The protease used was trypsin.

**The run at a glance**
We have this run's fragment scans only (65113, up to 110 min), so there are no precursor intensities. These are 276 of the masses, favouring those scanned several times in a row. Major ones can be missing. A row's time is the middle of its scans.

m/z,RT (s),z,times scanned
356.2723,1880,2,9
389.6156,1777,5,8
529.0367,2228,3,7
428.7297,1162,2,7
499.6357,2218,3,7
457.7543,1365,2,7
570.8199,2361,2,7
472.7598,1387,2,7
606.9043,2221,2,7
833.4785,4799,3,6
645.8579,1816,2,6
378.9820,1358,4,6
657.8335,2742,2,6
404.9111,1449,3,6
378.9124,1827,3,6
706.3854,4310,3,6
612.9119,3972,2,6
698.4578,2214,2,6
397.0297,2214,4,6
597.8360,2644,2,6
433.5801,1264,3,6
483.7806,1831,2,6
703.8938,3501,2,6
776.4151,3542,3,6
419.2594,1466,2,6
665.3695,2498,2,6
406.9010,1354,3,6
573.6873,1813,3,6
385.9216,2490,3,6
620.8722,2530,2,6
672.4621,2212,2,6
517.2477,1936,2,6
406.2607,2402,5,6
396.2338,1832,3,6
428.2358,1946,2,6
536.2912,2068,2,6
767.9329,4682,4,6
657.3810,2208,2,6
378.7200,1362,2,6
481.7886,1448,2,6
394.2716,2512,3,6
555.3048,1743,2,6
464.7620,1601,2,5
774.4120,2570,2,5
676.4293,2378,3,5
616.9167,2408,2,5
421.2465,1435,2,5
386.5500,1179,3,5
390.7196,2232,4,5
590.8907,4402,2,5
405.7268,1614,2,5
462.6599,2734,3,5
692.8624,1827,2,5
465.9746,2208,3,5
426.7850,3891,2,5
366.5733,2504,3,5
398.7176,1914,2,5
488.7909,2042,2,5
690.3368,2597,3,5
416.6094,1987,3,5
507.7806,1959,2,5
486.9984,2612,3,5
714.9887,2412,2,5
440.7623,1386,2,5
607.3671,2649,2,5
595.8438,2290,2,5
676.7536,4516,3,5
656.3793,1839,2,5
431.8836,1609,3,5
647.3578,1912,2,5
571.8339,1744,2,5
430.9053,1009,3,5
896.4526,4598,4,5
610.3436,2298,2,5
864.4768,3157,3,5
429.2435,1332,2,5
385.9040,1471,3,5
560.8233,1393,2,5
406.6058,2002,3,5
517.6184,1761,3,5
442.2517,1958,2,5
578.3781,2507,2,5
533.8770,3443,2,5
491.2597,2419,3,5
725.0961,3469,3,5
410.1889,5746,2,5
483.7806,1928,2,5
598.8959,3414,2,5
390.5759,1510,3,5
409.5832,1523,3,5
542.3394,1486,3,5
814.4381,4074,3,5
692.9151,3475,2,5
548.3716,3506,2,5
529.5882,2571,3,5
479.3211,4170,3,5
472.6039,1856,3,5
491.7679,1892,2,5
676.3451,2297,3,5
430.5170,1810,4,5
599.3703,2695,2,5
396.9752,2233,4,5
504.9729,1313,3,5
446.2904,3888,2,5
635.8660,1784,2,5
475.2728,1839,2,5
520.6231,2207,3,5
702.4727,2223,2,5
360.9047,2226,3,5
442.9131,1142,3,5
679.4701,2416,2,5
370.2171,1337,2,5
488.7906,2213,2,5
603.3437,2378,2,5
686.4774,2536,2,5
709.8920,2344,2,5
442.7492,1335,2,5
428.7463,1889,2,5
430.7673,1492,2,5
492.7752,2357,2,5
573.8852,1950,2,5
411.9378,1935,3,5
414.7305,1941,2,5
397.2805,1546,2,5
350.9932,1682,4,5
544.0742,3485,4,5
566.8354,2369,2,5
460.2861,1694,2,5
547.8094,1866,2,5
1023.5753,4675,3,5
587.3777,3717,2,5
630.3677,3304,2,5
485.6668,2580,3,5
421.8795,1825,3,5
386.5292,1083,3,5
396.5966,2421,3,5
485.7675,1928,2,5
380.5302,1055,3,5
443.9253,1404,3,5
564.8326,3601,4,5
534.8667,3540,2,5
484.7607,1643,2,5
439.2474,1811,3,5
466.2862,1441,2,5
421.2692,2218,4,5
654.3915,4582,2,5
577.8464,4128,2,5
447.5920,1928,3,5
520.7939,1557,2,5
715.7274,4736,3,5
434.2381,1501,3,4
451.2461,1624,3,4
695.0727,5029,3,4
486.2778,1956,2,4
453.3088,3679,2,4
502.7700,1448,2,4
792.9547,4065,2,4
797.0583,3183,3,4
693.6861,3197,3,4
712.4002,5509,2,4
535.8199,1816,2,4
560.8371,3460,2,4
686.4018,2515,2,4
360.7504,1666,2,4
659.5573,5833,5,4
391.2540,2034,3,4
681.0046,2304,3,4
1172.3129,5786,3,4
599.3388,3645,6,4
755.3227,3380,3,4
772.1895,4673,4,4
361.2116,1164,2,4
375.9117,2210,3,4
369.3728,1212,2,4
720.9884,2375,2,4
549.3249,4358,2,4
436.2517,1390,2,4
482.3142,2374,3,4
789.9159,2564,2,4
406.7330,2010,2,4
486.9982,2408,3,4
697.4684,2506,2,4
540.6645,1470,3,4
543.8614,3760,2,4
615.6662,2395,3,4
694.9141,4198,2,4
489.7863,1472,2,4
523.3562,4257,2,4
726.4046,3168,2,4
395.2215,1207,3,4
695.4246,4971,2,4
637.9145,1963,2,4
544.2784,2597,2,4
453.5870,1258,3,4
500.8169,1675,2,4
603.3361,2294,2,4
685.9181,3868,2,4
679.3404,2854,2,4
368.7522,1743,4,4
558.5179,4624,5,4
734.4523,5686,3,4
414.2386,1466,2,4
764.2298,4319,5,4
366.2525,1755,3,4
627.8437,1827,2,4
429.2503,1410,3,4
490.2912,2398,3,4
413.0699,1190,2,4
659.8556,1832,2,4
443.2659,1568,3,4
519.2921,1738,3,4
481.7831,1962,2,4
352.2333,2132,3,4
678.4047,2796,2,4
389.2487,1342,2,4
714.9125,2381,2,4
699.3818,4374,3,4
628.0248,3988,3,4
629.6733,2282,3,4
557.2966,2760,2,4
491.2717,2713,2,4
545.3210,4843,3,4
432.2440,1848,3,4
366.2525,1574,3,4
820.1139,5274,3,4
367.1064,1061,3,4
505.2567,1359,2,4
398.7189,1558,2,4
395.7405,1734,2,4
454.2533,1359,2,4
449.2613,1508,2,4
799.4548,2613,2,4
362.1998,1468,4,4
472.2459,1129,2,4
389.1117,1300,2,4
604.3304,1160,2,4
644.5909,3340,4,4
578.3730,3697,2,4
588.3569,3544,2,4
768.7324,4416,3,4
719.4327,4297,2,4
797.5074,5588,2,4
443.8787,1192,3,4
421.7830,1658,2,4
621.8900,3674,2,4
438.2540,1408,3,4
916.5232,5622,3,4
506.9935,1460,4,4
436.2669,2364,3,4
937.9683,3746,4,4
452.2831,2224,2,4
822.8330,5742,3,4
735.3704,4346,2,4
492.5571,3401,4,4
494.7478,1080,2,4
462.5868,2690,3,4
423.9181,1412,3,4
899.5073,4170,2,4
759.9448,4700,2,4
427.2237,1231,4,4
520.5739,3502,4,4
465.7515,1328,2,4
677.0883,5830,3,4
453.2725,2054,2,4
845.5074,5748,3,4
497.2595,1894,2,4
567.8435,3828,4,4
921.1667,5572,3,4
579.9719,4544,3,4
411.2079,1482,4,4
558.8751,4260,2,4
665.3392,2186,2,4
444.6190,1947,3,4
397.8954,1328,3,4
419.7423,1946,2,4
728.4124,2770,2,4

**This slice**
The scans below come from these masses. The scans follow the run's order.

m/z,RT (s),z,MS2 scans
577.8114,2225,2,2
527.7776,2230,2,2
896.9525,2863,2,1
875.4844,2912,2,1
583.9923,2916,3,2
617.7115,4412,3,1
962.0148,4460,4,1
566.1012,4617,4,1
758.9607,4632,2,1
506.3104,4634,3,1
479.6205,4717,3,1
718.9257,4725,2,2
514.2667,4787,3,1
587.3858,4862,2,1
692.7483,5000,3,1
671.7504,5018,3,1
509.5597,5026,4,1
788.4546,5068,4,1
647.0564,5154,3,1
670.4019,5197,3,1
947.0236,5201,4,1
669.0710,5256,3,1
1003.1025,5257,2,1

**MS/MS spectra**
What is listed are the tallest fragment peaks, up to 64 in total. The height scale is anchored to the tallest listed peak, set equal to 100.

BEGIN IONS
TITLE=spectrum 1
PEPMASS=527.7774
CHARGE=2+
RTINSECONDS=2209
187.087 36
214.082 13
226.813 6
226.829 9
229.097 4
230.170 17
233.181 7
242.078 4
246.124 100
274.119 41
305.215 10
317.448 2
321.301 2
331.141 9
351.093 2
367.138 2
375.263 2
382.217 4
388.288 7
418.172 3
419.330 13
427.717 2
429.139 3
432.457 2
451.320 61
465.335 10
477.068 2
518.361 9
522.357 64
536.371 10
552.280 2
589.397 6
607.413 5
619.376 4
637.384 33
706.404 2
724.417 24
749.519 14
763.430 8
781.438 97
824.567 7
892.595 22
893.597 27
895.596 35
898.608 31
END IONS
Annotated peaks: 451.320 (y1); 522.357 (y2); 637.384 (y3); 724.417 (y4); 781.438 (y5); 274.119 (b2); 331.141 (b3); 418.172 (b4); 619.376 (y3-H2O); 706.404 (y4-H2O); 763.430 (y5-H2O); 382.217 (y5-H2O(2+)); 246.124 (a2); 305.215 (cleaved tag)
Best hit: SWGSDAK(+304.21)
Est. probability: 0.98

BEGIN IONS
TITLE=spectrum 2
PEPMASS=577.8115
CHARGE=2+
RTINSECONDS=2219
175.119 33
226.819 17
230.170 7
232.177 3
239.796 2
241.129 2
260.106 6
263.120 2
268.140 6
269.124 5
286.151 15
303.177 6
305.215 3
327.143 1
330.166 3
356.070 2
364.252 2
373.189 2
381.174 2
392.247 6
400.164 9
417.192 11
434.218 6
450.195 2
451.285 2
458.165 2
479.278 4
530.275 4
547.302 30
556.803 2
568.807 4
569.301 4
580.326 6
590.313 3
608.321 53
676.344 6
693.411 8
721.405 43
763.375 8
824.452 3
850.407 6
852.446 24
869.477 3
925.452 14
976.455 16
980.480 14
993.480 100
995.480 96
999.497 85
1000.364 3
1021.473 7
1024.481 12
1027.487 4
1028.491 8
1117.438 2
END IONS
Annotated peaks: 175.119 (y1); 303.177 (y2); 434.218 (y3); 547.302 (y4); 676.344 (y5); 763.375 (y6); 392.247 (b1); 479.278 (b2); 608.321 (b3); 721.405 (b4); 852.446 (b5); 286.151 (y2-NH3); 417.192 (y3-NH3); 530.275 (y4-NH3); 330.166 (y5-NH3(2+)); 373.189 (y6-H2O(2+)); 590.313 (b3-H2O); 364.252 (a1); 451.285 (a2); 580.326 (a3); 693.411 (a4); 824.452 (a5); 568.807 (parent-H2O(2+)); 569.301 (parent-NH3(2+)); 305.215 (cleaved tag)
Best hit: (+304.21)-SSEIMQR
Est. probability: 0.99

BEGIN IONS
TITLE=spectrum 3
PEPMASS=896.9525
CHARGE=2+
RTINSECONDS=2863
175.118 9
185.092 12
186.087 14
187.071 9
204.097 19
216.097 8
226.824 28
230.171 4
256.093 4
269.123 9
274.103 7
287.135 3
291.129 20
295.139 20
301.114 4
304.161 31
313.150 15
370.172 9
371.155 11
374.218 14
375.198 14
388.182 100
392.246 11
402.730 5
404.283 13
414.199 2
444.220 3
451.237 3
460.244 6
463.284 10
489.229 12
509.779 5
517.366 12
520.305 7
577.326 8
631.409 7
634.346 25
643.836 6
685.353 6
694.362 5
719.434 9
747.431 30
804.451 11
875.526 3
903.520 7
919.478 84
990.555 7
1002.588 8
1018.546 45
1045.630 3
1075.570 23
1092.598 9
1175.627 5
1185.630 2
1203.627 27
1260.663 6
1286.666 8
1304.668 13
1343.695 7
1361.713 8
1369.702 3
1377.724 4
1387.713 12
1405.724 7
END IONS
Annotated peaks: 204.097 (y2); 291.129 (y3); 388.182 (y4); 489.229 (y5); 392.246 (b1); 463.284 (b2); 520.305 (b3); 577.326 (b4); 634.346 (b5); 747.431 (b6); 804.451 (b7); 919.478 (b8); 1018.546 (b9); 1075.570 (b10); 1203.627 (b11); 1304.668 (b12); 1405.724 (b13); 186.087 (y2-H2O); 187.071 (y2-NH3); 274.103 (y3-NH3); 370.172 (y4-H2O); 371.155 (y4-NH3); 1286.666 (b12-H2O); 1387.713 (b13-H2O); 719.434 (a6); 990.555 (a9); 1175.627 (a11); 1377.724 (a13); 185.092 (internal PS); 216.097 (internal SQ); 269.123 (internal GQT-H2O); 287.135 (internal GQT); 295.139 (internal PSQ-H2O); 313.150 (internal PSQ); 414.199 (internal TPSQ)
Best hit: (+304.21)-SAGGGLGDVGQTTPSQG
Est. probability: 0.99

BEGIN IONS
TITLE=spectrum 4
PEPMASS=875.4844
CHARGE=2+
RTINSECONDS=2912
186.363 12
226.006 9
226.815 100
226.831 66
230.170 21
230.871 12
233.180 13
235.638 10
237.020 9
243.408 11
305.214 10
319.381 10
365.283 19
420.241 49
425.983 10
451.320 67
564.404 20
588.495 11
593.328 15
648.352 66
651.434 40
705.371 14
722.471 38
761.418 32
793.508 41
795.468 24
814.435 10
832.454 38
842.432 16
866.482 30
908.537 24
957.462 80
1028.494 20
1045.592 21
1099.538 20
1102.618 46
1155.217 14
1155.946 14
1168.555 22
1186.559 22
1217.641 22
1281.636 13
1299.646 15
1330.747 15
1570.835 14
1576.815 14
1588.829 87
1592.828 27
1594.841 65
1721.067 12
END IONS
Annotated peaks: 451.320 (y1); 564.404 (y2); 651.434 (y3); 722.471 (y4); 793.508 (y5); 908.537 (y6); 1045.592 (y7); 1102.618 (y8); 1217.641 (y9); 420.241 (b1); 648.352 (b3); 705.371 (b4); 842.432 (b5); 957.462 (b6); 1028.494 (b7); 1099.538 (b8); 1186.559 (b9); 1299.646 (b10); 1168.555 (b9-H2O); 1281.636 (b10-H2O); 814.435 (a5); 866.482 (parent-H2O(2+)); 305.214 (cleaved tag)
Best hit: (+304.21)-DIDGHDAASIK(+304.21)
Est. probability: 0.99

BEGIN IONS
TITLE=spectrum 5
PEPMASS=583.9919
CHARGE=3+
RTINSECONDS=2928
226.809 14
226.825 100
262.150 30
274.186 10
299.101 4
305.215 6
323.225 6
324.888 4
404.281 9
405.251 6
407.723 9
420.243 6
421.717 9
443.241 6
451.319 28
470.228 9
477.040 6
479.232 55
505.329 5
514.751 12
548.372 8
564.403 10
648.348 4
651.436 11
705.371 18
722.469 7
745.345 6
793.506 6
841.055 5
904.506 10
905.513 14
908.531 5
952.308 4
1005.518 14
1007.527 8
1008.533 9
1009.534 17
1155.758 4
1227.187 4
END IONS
The same neutral mass as scan 4, at another charge and at about the same time. Shared peaks include scan 4's b3, b4, y1, y2, y3, y4, y5 and y6.
Annotated peaks: 451.319 (y1); 564.403 (y2); 651.436 (y3); 722.469 (y4); 793.506 (y5); 908.531 (y6); 420.243 (b1); 648.348 (b3); 705.371 (b4); 421.717 (b5(2+)); 479.232 (b6(2+)); 514.751 (b7(2+)); 470.228 (b6-H2O(2+)); 505.329 (a2); 305.215 (cleaved tag)
Best hit: (+304.21)-DIDGHDAASIK(+304.21)
Est. probability: 0.99

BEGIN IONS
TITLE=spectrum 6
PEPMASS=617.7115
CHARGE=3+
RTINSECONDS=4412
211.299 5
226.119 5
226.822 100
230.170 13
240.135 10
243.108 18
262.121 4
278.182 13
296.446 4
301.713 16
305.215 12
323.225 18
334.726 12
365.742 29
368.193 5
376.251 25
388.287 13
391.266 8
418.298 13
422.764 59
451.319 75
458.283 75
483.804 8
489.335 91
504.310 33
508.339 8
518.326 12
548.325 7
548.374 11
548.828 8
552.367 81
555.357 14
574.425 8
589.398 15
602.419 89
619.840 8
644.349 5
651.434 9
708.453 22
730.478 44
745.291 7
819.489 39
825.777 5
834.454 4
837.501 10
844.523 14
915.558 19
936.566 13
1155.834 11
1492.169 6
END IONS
Annotated peaks: no ion series assigned
Best hit: unidentified

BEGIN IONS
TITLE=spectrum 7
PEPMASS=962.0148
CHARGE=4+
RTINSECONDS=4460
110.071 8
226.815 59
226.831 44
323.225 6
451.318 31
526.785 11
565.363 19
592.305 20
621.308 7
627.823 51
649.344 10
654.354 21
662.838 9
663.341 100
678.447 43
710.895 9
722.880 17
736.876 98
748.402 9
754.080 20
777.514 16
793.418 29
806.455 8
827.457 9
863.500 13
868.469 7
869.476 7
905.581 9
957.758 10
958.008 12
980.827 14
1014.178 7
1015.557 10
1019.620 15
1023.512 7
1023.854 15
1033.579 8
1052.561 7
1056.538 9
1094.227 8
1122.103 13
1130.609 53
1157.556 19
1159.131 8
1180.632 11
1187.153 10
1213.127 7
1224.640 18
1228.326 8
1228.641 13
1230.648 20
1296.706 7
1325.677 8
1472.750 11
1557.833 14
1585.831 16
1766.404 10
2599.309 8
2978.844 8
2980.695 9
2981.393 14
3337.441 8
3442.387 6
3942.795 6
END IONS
Annotated peaks: 451.318 (y1); 565.363 (y2); 678.447 (y3); 777.514 (y4); 905.581 (y5); 1019.620 (y6); 1130.609 (y14(2+)); 754.080 (y14(3+)); 1187.153 (y15(2+)); 1052.561 (b8); 526.785 (b8(2+)); 592.305 (b9(2+)); 627.823 (b10(2+)); 1325.677 (b11); 663.341 (b11(2+)); 1472.750 (b12); 736.876 (b12(2+)); 1585.831 (b13); 793.418 (b13(2+)); 1159.131 (b17(2+)); 980.827 (b22(3+)); 1023.512 (b23(3+)); 1056.538 (b24(3+)); 1094.227 (b25(3+)); 1122.103 (y14-NH3(2+)); 1557.833 (a13); 957.758 (parent-NH3(4+)); 110.071 (immonium H); 958.008 (parent-NH3(4+) iso1); 1023.854 (b23(3+) iso1)
Best hit: (+304.21)-RGAFAMGGMAAFIPSK(+304.21)DEEHNNQVLNK(+304.21)
Est. probability: 0.99

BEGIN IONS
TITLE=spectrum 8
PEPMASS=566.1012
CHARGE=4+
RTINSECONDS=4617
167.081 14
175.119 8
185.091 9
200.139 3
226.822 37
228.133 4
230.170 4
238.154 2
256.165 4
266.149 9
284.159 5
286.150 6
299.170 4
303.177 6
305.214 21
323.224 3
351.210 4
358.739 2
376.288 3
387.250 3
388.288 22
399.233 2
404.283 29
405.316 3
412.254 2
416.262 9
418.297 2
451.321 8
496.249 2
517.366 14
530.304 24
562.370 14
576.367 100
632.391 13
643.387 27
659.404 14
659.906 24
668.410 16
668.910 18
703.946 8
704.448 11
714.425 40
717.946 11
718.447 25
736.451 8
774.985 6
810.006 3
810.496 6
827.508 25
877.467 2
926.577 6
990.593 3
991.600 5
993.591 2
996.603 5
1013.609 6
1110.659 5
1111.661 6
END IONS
Annotated peaks: 175.119 (y1); 303.177 (y2); 416.262 (y3); 530.304 (y4); 643.387 (y5); 714.425 (y6); 827.508 (y7); 926.577 (y8); 1013.609 (y9); 1110.659 (y10); 404.283 (b1); 517.366 (b2); 632.391 (b3); 576.367 (b5(2+)); 668.410 (b7(2+)); 717.946 (b8(2+)); 810.006 (b10(2+)); 286.150 (y2-NH3); 399.233 (y3-NH3); 659.404 (b7-H2O(2+)); 376.288 (a1); 167.081 (internal PS-H2O); 185.091 (internal PS); 200.139 (internal LN-CO); 228.133 (internal LN); 266.149 (internal PSV-H2O); 284.159 (internal PSV); 299.170 (internal ALN); 412.254 (internal LALN); 305.214 (cleaved tag); 668.910 (b7(2+) iso1); 1111.661 (y10 iso1)
Best hit: (+304.21)-VLDSK(+304.21)PSVLALNIQR
Est. probability: 0.99

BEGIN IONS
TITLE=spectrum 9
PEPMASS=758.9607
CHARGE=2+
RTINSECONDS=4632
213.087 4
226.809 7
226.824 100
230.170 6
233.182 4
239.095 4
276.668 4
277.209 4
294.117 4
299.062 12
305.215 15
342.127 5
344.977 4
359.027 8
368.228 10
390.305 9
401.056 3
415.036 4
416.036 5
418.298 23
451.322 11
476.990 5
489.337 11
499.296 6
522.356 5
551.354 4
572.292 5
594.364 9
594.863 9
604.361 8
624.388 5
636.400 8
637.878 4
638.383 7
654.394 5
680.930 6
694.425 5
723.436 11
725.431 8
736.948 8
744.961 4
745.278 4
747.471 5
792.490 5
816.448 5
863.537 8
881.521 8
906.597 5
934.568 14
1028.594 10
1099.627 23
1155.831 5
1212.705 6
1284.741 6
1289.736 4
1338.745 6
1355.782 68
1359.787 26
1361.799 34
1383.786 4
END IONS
Annotated peaks: 654.394 (y6); 725.431 (y7); 881.521 (y9); 1028.594 (y10); 1099.627 (y11); 418.298 (b1); 489.337 (b2); 636.400 (b3); 792.490 (b5); 863.537 (b6); 934.568 (b7); 368.228 (y3-NH3); 390.305 (a1); 305.215 (cleaved tag)
Best hit: (+304.21)-LAFGVAAPTPIR
Est. probability: 0.99

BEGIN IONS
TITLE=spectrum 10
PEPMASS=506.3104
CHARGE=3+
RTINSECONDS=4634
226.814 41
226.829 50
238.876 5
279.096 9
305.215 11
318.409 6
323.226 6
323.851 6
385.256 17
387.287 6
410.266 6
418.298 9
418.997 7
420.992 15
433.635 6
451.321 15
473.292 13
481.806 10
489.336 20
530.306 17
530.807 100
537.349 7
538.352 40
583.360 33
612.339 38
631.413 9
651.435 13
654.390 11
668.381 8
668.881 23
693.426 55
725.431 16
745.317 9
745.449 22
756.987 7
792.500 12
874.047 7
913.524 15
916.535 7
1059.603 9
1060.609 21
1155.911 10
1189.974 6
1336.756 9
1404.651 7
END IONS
The same neutral mass as scan 9, in a different charge state and at about the same time. Shared peaks include that scan's b1, b2, b5, y6 and y7.
Annotated peaks: 385.256 (y3); 583.360 (y5); 654.390 (y6); 725.431 (y7); 418.298 (b1); 489.336 (b2); 693.426 (b4); 792.500 (b5); 305.215 (cleaved tag)
Best hit: (+304.21)-LAFGVAAPTPIR
Est. probability: 0.99

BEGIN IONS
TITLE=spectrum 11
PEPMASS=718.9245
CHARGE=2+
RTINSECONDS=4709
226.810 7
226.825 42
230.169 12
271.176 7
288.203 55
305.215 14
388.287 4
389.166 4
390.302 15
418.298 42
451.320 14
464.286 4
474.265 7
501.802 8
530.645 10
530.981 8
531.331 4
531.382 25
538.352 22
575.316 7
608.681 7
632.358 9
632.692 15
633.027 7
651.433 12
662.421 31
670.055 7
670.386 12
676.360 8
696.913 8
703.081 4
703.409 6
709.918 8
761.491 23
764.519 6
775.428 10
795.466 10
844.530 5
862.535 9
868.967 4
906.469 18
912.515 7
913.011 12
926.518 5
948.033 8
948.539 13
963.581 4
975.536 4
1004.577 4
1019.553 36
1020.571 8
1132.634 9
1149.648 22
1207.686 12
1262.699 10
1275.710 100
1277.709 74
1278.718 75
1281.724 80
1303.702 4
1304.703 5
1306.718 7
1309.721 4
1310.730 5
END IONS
Annotated peaks: 288.203 (y2); 474.265 (y4); 575.316 (y5); 676.360 (y6); 775.428 (y7); 906.469 (y8); 1019.553 (y9); 418.298 (b1); 531.382 (b2); 662.421 (b3); 761.491 (b4); 862.535 (b5); 963.581 (b6); 1149.648 (b8); 271.176 (y2-NH3); 844.530 (b5-H2O); 390.302 (a1); 709.918 (parent-H2O(2+)); 389.166 (internal TTGE); 305.215 (cleaved tag)
Best hit: (+304.21)-LLMVTTGEIR
Est. probability: 0.99

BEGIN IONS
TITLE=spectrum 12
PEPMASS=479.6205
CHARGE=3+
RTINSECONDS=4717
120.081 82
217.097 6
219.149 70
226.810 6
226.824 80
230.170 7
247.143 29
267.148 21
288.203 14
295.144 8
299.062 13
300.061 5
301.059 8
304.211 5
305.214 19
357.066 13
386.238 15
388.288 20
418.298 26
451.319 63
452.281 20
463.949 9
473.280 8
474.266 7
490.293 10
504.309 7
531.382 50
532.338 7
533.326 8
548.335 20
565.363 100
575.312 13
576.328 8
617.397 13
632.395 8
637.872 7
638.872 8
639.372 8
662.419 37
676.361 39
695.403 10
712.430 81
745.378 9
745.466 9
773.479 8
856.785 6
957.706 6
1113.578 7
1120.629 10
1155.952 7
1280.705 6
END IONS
Same neutral mass as scan 11, in a different charge state and at about the same time. Recurring here: scan 11's b1, b2, b3, y2, y4, y5 and y6.
Annotated peaks: 288.203 (y2); 474.266 (y4); 575.312 (y5); 676.361 (y6); 418.298 (b1); 531.382 (b2); 662.419 (b3); 305.214 (cleaved tag)
Best hit: (+304.21)-LLMVTTGEIR
Est. probability: 0.99

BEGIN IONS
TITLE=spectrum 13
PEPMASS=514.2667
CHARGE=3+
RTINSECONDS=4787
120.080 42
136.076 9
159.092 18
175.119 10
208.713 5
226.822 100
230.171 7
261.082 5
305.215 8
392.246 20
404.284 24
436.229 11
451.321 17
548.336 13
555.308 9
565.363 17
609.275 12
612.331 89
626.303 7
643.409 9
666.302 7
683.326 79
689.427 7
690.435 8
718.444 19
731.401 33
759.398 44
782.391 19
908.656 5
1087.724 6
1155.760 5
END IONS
Annotated peaks: 175.119 (y1); 436.229 (y3); 626.303 (y4); 683.326 (y5); 782.391 (y6); 392.246 (b1); 555.308 (b2); 612.331 (b3); 759.398 (b4); 609.275 (y4-NH3); 666.302 (y5-NH3); 731.401 (a4); 120.080 (immonium F); 136.076 (immonium Y); 159.092 (immonium W); 305.215 (cleaved tag)
Best hit: (+304.21)-SYGFVGW(+3.99)NFR
Est. probability: 0.90

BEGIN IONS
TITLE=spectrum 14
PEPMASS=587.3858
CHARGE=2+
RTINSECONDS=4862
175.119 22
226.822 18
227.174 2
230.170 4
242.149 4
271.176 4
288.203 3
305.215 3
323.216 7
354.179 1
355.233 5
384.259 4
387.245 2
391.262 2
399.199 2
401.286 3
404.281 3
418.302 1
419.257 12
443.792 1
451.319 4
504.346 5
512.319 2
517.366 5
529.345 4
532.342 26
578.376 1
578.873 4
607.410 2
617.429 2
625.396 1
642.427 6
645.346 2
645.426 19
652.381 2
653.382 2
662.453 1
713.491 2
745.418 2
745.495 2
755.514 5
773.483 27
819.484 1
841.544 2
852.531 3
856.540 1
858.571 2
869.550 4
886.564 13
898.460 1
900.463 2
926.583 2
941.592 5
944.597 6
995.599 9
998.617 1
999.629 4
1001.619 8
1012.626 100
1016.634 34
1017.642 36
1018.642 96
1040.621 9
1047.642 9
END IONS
Annotated peaks: 175.119 (y1); 288.203 (y2); 401.286 (y3); 529.345 (y4); 642.427 (y5); 755.514 (y6); 419.257 (b1); 532.342 (b2); 645.426 (b3); 773.483 (b4); 886.564 (b5); 271.176 (y2-NH3); 384.259 (y3-NH3); 512.319 (y4-NH3); 391.262 (a1); 504.346 (a2); 617.429 (a3); 858.571 (a5); 578.376 (parent-H2O(2+)); 578.873 (parent-NH3(2+)); 355.233 (internal IIQ); 305.215 (cleaved tag)
Best hit: (+304.21)-NIIQLLR
Est. probability: 0.99

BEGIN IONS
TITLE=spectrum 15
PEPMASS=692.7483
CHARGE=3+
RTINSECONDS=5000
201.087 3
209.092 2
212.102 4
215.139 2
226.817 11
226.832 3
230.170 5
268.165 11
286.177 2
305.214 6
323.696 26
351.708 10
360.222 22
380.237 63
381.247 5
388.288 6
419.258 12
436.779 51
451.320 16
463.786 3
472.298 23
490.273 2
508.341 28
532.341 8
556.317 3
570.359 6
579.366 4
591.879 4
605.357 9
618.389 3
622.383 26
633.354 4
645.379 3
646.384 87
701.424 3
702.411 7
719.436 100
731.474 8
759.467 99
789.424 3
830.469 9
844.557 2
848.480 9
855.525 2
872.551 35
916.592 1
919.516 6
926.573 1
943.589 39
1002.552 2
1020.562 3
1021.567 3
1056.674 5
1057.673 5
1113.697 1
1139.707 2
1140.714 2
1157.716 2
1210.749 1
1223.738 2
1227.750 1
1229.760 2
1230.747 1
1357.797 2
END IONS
Annotated peaks: 451.320 (y1); 508.341 (y2); 622.383 (y3); 719.436 (y4); 360.222 (y4(2+)); 848.480 (y5); 919.516 (y6); 1020.562 (y7); 419.258 (b1); 532.341 (b2); 646.384 (b3); 759.467 (b4); 872.551 (b5); 943.589 (b6); 1056.674 (b7); 1157.716 (b8); 1357.797 (b10); 605.357 (y3-NH3); 701.424 (y4-H2O); 702.411 (y4-NH3); 351.708 (y4-NH3(2+)); 830.469 (y5-H2O); 1002.552 (y7-H2O); 855.525 (b5-NH3); 1139.707 (b8-H2O); 1210.749 (b9-H2O); 618.389 (a3); 731.474 (a4); 844.557 (a5); 201.087 (internal AE); 212.102 (internal PN); 215.139 (internal LT); 268.165 (internal ALT-H2O); 286.177 (internal ALT); 305.214 (cleaved tag); 1021.567 (y7 iso1); 1057.673 (b7 iso1); 1140.714 (b8-H2O iso1)
Best hit: (+304.21)-NLNILALTAEPNGK(+304.21)
Est. probability: 0.99

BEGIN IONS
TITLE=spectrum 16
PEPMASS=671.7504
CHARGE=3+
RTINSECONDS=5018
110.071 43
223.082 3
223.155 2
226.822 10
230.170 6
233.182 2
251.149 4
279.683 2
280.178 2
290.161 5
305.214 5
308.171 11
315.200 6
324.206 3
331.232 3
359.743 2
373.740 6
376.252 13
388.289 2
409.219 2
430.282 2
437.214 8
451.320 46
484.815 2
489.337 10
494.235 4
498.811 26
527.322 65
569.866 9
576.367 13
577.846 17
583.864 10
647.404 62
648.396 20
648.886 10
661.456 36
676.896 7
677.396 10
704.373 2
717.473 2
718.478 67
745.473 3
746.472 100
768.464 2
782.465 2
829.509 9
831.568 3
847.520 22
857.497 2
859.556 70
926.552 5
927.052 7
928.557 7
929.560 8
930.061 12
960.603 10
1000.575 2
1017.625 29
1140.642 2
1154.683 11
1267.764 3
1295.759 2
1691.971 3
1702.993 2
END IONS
Annotated peaks: 451.320 (y1); 661.456 (y3); 331.232 (y3(2+)); 718.478 (y4); 359.743 (y4(2+)); 847.520 (y5); 960.603 (y6); 1017.625 (y7); 1154.683 (y8); 577.846 (y8(2+)); 1267.764 (y9); 376.252 (b1); 489.337 (b2); 576.367 (b3); 647.404 (b4); 746.472 (b5); 859.556 (b6); 498.811 (b7(2+)); 527.322 (b8(2+)); 583.864 (b9(2+)); 1295.759 (b10); 676.896 (b11(2+)); 829.509 (y5-H2O); 223.155 (internal IH-CO); 251.149 (internal IH); 308.171 (internal IHG); 437.214 (internal HGLE); 110.071 (immonium H); 305.214 (cleaved tag); 677.396 (b11(2+) iso1)
Best hit: (+304.21)-AISAVIHGLEGPIK(+304.21)
Est. probability: 0.99

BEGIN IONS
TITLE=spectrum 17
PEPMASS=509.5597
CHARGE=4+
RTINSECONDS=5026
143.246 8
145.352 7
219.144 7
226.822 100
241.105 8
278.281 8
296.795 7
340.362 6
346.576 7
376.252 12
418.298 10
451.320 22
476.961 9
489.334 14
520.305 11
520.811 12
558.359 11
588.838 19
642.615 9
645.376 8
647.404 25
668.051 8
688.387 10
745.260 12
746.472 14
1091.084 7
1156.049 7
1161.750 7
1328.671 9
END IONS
Relative to scan 16, this peptide measures about 21.98 Da heavier. Shared peaks include scan 16's b1, b2, b4, b5 and y1. Shifted by that mass, divided by the ion's charge: scan 16's y8(2+) to 588.838.
Annotated peaks: 451.320 (y1); 520.305 (y7(2+)); 588.838 (y8(2+)); 645.376 (y9(2+)); 376.252 (b1); 489.334 (b2); 647.404 (b4); 746.472 (b5); 558.359 (b3-H2O); 520.811 (y7(2+) iso1)
Best hit: (+304.21)-AISAVIHGLEGPIK(+304.21), carrying a sodium ion in place of a proton (+21.982 Da) at an undetermined site
Est. probability: 0.90

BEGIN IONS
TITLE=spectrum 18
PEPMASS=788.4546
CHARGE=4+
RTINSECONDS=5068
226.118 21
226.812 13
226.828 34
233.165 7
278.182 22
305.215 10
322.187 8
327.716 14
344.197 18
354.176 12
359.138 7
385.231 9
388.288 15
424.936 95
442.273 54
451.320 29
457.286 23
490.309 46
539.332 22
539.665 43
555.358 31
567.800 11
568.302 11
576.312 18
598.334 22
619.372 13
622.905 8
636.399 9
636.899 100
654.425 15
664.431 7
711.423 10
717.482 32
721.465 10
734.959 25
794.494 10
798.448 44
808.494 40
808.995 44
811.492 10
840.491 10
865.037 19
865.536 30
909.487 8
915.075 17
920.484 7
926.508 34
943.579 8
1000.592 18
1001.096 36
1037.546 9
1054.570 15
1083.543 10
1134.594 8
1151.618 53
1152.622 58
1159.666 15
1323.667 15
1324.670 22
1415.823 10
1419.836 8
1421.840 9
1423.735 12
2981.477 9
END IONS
Annotated peaks: 322.187 (y2); 598.334 (y4); 711.423 (y5); 798.448 (y6); 926.508 (y7); 1054.570 (y8); 1151.618 (y9); 576.312 (y9(2+)); 1323.667 (y11); 442.273 (b1); 555.358 (b2); 278.182 (b2(2+)); 654.425 (b3); 327.716 (b3(2+)); 840.491 (b5); 636.899 (b6(2+)); 424.936 (b6(3+)); 457.286 (b7(3+)); 734.959 (b8(2+)); 490.309 (b8(3+)); 808.494 (b9(2+)); 539.332 (b9(3+)); 865.037 (b10(2+)); 1000.592 (b13(2+)); 909.487 (y7-NH3); 1037.546 (y8-NH3); 1134.594 (y9-NH3); 567.800 (y9-NH3(2+)); 226.118 (internal PQ); 344.197 (internal PVF); 354.176 (internal PQQ); 619.372 (internal GEK(+304.21)); 305.215 (cleaved tag); 568.302 (y9-NH3(2+) iso1); 808.995 (b9(2+) iso1); 865.536 (b10(2+) iso1); 1001.096 (b13(2+) iso1); 1152.622 (y9 iso1); 1324.670 (y11 iso1)
Best hit: (+304.21)-HLVGEK(+304.21)PVFIVGDPQQSIYLFR
Est. probability: 0.99

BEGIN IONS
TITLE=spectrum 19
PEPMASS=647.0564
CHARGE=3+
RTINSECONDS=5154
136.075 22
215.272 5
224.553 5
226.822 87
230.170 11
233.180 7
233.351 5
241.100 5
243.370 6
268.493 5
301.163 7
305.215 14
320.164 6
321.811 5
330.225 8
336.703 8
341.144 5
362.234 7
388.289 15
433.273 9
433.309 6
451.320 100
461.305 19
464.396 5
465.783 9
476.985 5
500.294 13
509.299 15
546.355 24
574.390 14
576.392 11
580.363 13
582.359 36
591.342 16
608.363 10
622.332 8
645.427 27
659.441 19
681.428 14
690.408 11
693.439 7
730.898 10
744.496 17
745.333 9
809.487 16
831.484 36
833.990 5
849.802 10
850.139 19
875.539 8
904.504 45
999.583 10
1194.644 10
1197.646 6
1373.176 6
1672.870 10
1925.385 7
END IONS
Annotated peaks: 451.320 (y1); 582.359 (y2); 681.428 (y3); 809.487 (y5); 362.234 (b1); 433.273 (b2); 546.355 (b3); 659.441 (b4); 831.484 (b6); 433.309 (y1-H2O); 999.583 (b8-H2O); 305.215 (cleaved tag)
Best hit: (+304.21)-GALLGDVSLGAVMK(+304.21)
Est. probability: 0.99

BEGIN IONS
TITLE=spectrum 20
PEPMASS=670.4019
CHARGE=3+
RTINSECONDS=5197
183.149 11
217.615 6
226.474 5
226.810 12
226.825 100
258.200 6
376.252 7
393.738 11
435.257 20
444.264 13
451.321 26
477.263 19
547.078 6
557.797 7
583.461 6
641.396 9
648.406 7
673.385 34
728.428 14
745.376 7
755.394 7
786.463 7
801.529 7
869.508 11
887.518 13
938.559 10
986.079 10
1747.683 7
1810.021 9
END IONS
Annotated peaks: 451.321 (y1); 641.396 (y2); 728.428 (y3); 938.559 (y5); 477.263 (b2); 673.385 (b4); 786.463 (b5); 887.518 (b6); 869.508 (b6-H2O)
Best hit: (+304.21)-GDPVITIAPLSW(+3.99)K(+304.21)
Est. probability: 0.90

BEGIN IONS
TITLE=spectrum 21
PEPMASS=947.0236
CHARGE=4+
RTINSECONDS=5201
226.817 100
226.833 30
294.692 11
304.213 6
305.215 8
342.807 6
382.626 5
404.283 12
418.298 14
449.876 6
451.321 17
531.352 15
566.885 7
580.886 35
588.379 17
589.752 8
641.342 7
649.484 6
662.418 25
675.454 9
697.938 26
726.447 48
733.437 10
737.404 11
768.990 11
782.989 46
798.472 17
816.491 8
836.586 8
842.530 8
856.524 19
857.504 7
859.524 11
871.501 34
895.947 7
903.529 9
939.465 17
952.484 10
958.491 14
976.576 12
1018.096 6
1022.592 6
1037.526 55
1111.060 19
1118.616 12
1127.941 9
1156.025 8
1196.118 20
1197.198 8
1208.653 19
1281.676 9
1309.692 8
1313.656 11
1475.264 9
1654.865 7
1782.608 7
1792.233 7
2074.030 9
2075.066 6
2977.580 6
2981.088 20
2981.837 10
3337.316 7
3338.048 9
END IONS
Annotated peaks: 451.321 (y1); 737.404 (y10(2+)); 895.947 (y13(2+)); 939.465 (y14(2+)); 2074.030 (y16); 1037.526 (y16(2+)); 1111.060 (y17(2+)); 1196.118 (y19(2+)); 1475.264 (y24(2+)); 1127.941 (y25(3+)); 404.283 (b1); 836.586 (b2); 531.352 (b4(2+)); 580.886 (b5(2+)); 662.418 (b6(2+)); 697.938 (b7(2+)); 726.447 (b8(2+)); 782.989 (b9(2+)); 856.524 (b10(2+)); 305.215 (cleaved tag)
Best hit: (+304.21)-VK(+304.21)PQVYAGLFPVSSDDYEAFRDALGK(+304.21)
Est. probability: 0.99

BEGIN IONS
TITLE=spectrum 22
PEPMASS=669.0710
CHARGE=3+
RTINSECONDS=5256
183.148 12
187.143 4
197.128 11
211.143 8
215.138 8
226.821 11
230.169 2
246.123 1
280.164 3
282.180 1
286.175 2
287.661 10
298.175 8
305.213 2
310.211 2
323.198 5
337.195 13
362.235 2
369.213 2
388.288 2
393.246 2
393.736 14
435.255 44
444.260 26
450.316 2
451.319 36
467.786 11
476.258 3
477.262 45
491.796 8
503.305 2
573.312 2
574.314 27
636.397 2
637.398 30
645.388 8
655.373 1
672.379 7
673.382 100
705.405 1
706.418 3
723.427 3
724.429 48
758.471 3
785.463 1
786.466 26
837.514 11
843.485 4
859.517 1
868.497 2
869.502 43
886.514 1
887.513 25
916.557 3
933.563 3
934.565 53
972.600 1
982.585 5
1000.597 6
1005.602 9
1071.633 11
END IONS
Relative to scan 20, this peptide measures about 3.99 Da lighter. Shared peaks include that scan's b2, b4, b5, b6 and y1. Moved by the same mass: that scan's y2 to 637.398, y3 to 724.429, y5 to 934.565.
Annotated peaks: 451.319 (y1); 637.398 (y2); 724.429 (y3); 837.514 (y4); 934.565 (y5); 467.786 (y5(2+)); 1005.602 (y6); 503.305 (y6(2+)); 362.235 (b1); 477.262 (b2); 574.314 (b3); 673.382 (b4); 786.466 (b5); 887.513 (b6); 1000.597 (b7); 1071.633 (b8); 706.418 (y3-H2O); 916.557 (y5-H2O); 655.373 (b4-H2O); 869.502 (b6-H2O); 982.585 (b7-H2O); 645.388 (a4); 758.471 (a5); 859.517 (a6); 972.600 (a7); 183.148 (internal PL-CO); 187.143 (internal IT-CO); 197.128 (internal PV); 211.143 (internal PL); 215.138 (internal IT); 280.164 (internal PLS-H2O); 282.180 (internal IAP); 286.175 (internal TIA); 298.175 (internal PLS); 310.211 (internal PVI); 369.213 (internal APLS); 305.213 (cleaved tag)
Best hit: (+304.21)-GDPVITIAPLSWK(+304.21)
Est. probability: 0.99

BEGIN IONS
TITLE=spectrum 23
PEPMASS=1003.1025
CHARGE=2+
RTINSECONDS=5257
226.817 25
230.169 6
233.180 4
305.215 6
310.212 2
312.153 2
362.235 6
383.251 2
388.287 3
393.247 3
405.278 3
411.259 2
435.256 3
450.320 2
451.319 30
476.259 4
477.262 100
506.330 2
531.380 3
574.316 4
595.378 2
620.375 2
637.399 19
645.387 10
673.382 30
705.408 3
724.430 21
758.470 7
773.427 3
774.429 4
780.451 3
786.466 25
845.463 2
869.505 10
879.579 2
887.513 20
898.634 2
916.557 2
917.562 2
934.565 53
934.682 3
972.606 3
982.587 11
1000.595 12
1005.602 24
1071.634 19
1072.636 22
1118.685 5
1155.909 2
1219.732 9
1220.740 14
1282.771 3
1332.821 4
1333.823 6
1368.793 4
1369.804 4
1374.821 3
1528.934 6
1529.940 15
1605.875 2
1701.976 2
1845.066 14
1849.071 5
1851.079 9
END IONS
The same neutral mass as scan 22, in a different charge state and at about the same time. Recurring here: that scan's b6, b7, b8, y1, y2, y3, y5 and y6.
Annotated peaks: 451.319 (y1); 637.399 (y2); 724.430 (y3); 934.565 (y5); 1005.602 (y6); 1118.685 (y7); 1219.732 (y8); 1332.821 (y9); 1528.934 (y11); 362.235 (b1); 477.262 (b2); 574.316 (b3); 673.382 (b4); 786.466 (b5); 887.513 (b6); 1000.595 (b7); 1071.634 (b8); 1368.793 (b11); 620.375 (y2-NH3); 916.557 (y5-H2O); 869.505 (b6-H2O); 982.587 (b7-H2O); 645.387 (a4); 758.470 (a5); 972.606 (a7); 310.212 (internal PVI); 312.153 (internal DPV); 411.259 (internal PVIT); 595.378 (internal PVITIA); 305.215 (cleaved tag); 1072.636 (b8 iso1); 1369.804 (b11 iso1)
Best hit: (+304.21)-GDPVITIAPLSWK(+304.21)
Est. probability: 0.99

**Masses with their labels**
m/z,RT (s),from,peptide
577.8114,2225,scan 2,(+304.21)-SSEIMQR
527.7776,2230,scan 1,SWGSDAK(+304.21)
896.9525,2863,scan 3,(+304.21)-SAGGGLGDVGQTTPSQG
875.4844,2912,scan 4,(+304.21)-DIDGHDAASIK(+304.21)
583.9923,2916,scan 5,(+304.21)-DIDGHDAASIK(+304.21)
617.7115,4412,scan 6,not assigned
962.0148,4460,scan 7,(+304.21)-RGAFAMGGMAAFIPSK(+304.21)DEEHNNQVLNK(+304.21)
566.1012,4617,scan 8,(+304.21)-VLDSK(+304.21)PSVLALNIQR
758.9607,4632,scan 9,(+304.21)-LAFGVAAPTPIR
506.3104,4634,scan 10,(+304.21)-LAFGVAAPTPIR
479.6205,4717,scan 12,(+304.21)-LLMVTTGEIR
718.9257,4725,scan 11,(+304.21)-LLMVTTGEIR
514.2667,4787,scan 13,(+304.21)-SYGFVGW(+3.99)NFR
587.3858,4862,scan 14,(+304.21)-NIIQLLR
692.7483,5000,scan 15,(+304.21)-NLNILALTAEPNGK(+304.21)
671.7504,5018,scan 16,(+304.21)-AISAVIHGLEGPIK(+304.21)
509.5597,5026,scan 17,(+304.21)-AISAVIHGLEGPIK(+304.21) with a sodium ion in place of a proton (+21.982 Da) (unlocalised)
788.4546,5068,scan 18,(+304.21)-HLVGEK(+304.21)PVFIVGDPQQSIYLFR
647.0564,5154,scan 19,(+304.21)-GALLGDVSLGAVMK(+304.21)
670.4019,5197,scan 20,(+304.21)-GDPVITIAPLSW(+3.99)K(+304.21)
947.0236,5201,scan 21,(+304.21)-VK(+304.21)PQVYAGLFPVSSDDYEAFRDALGK(+304.21)
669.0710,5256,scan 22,(+304.21)-GDPVITIAPLSWK(+304.21)
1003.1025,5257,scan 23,(+304.21)-GDPVITIAPLSWK(+304.21)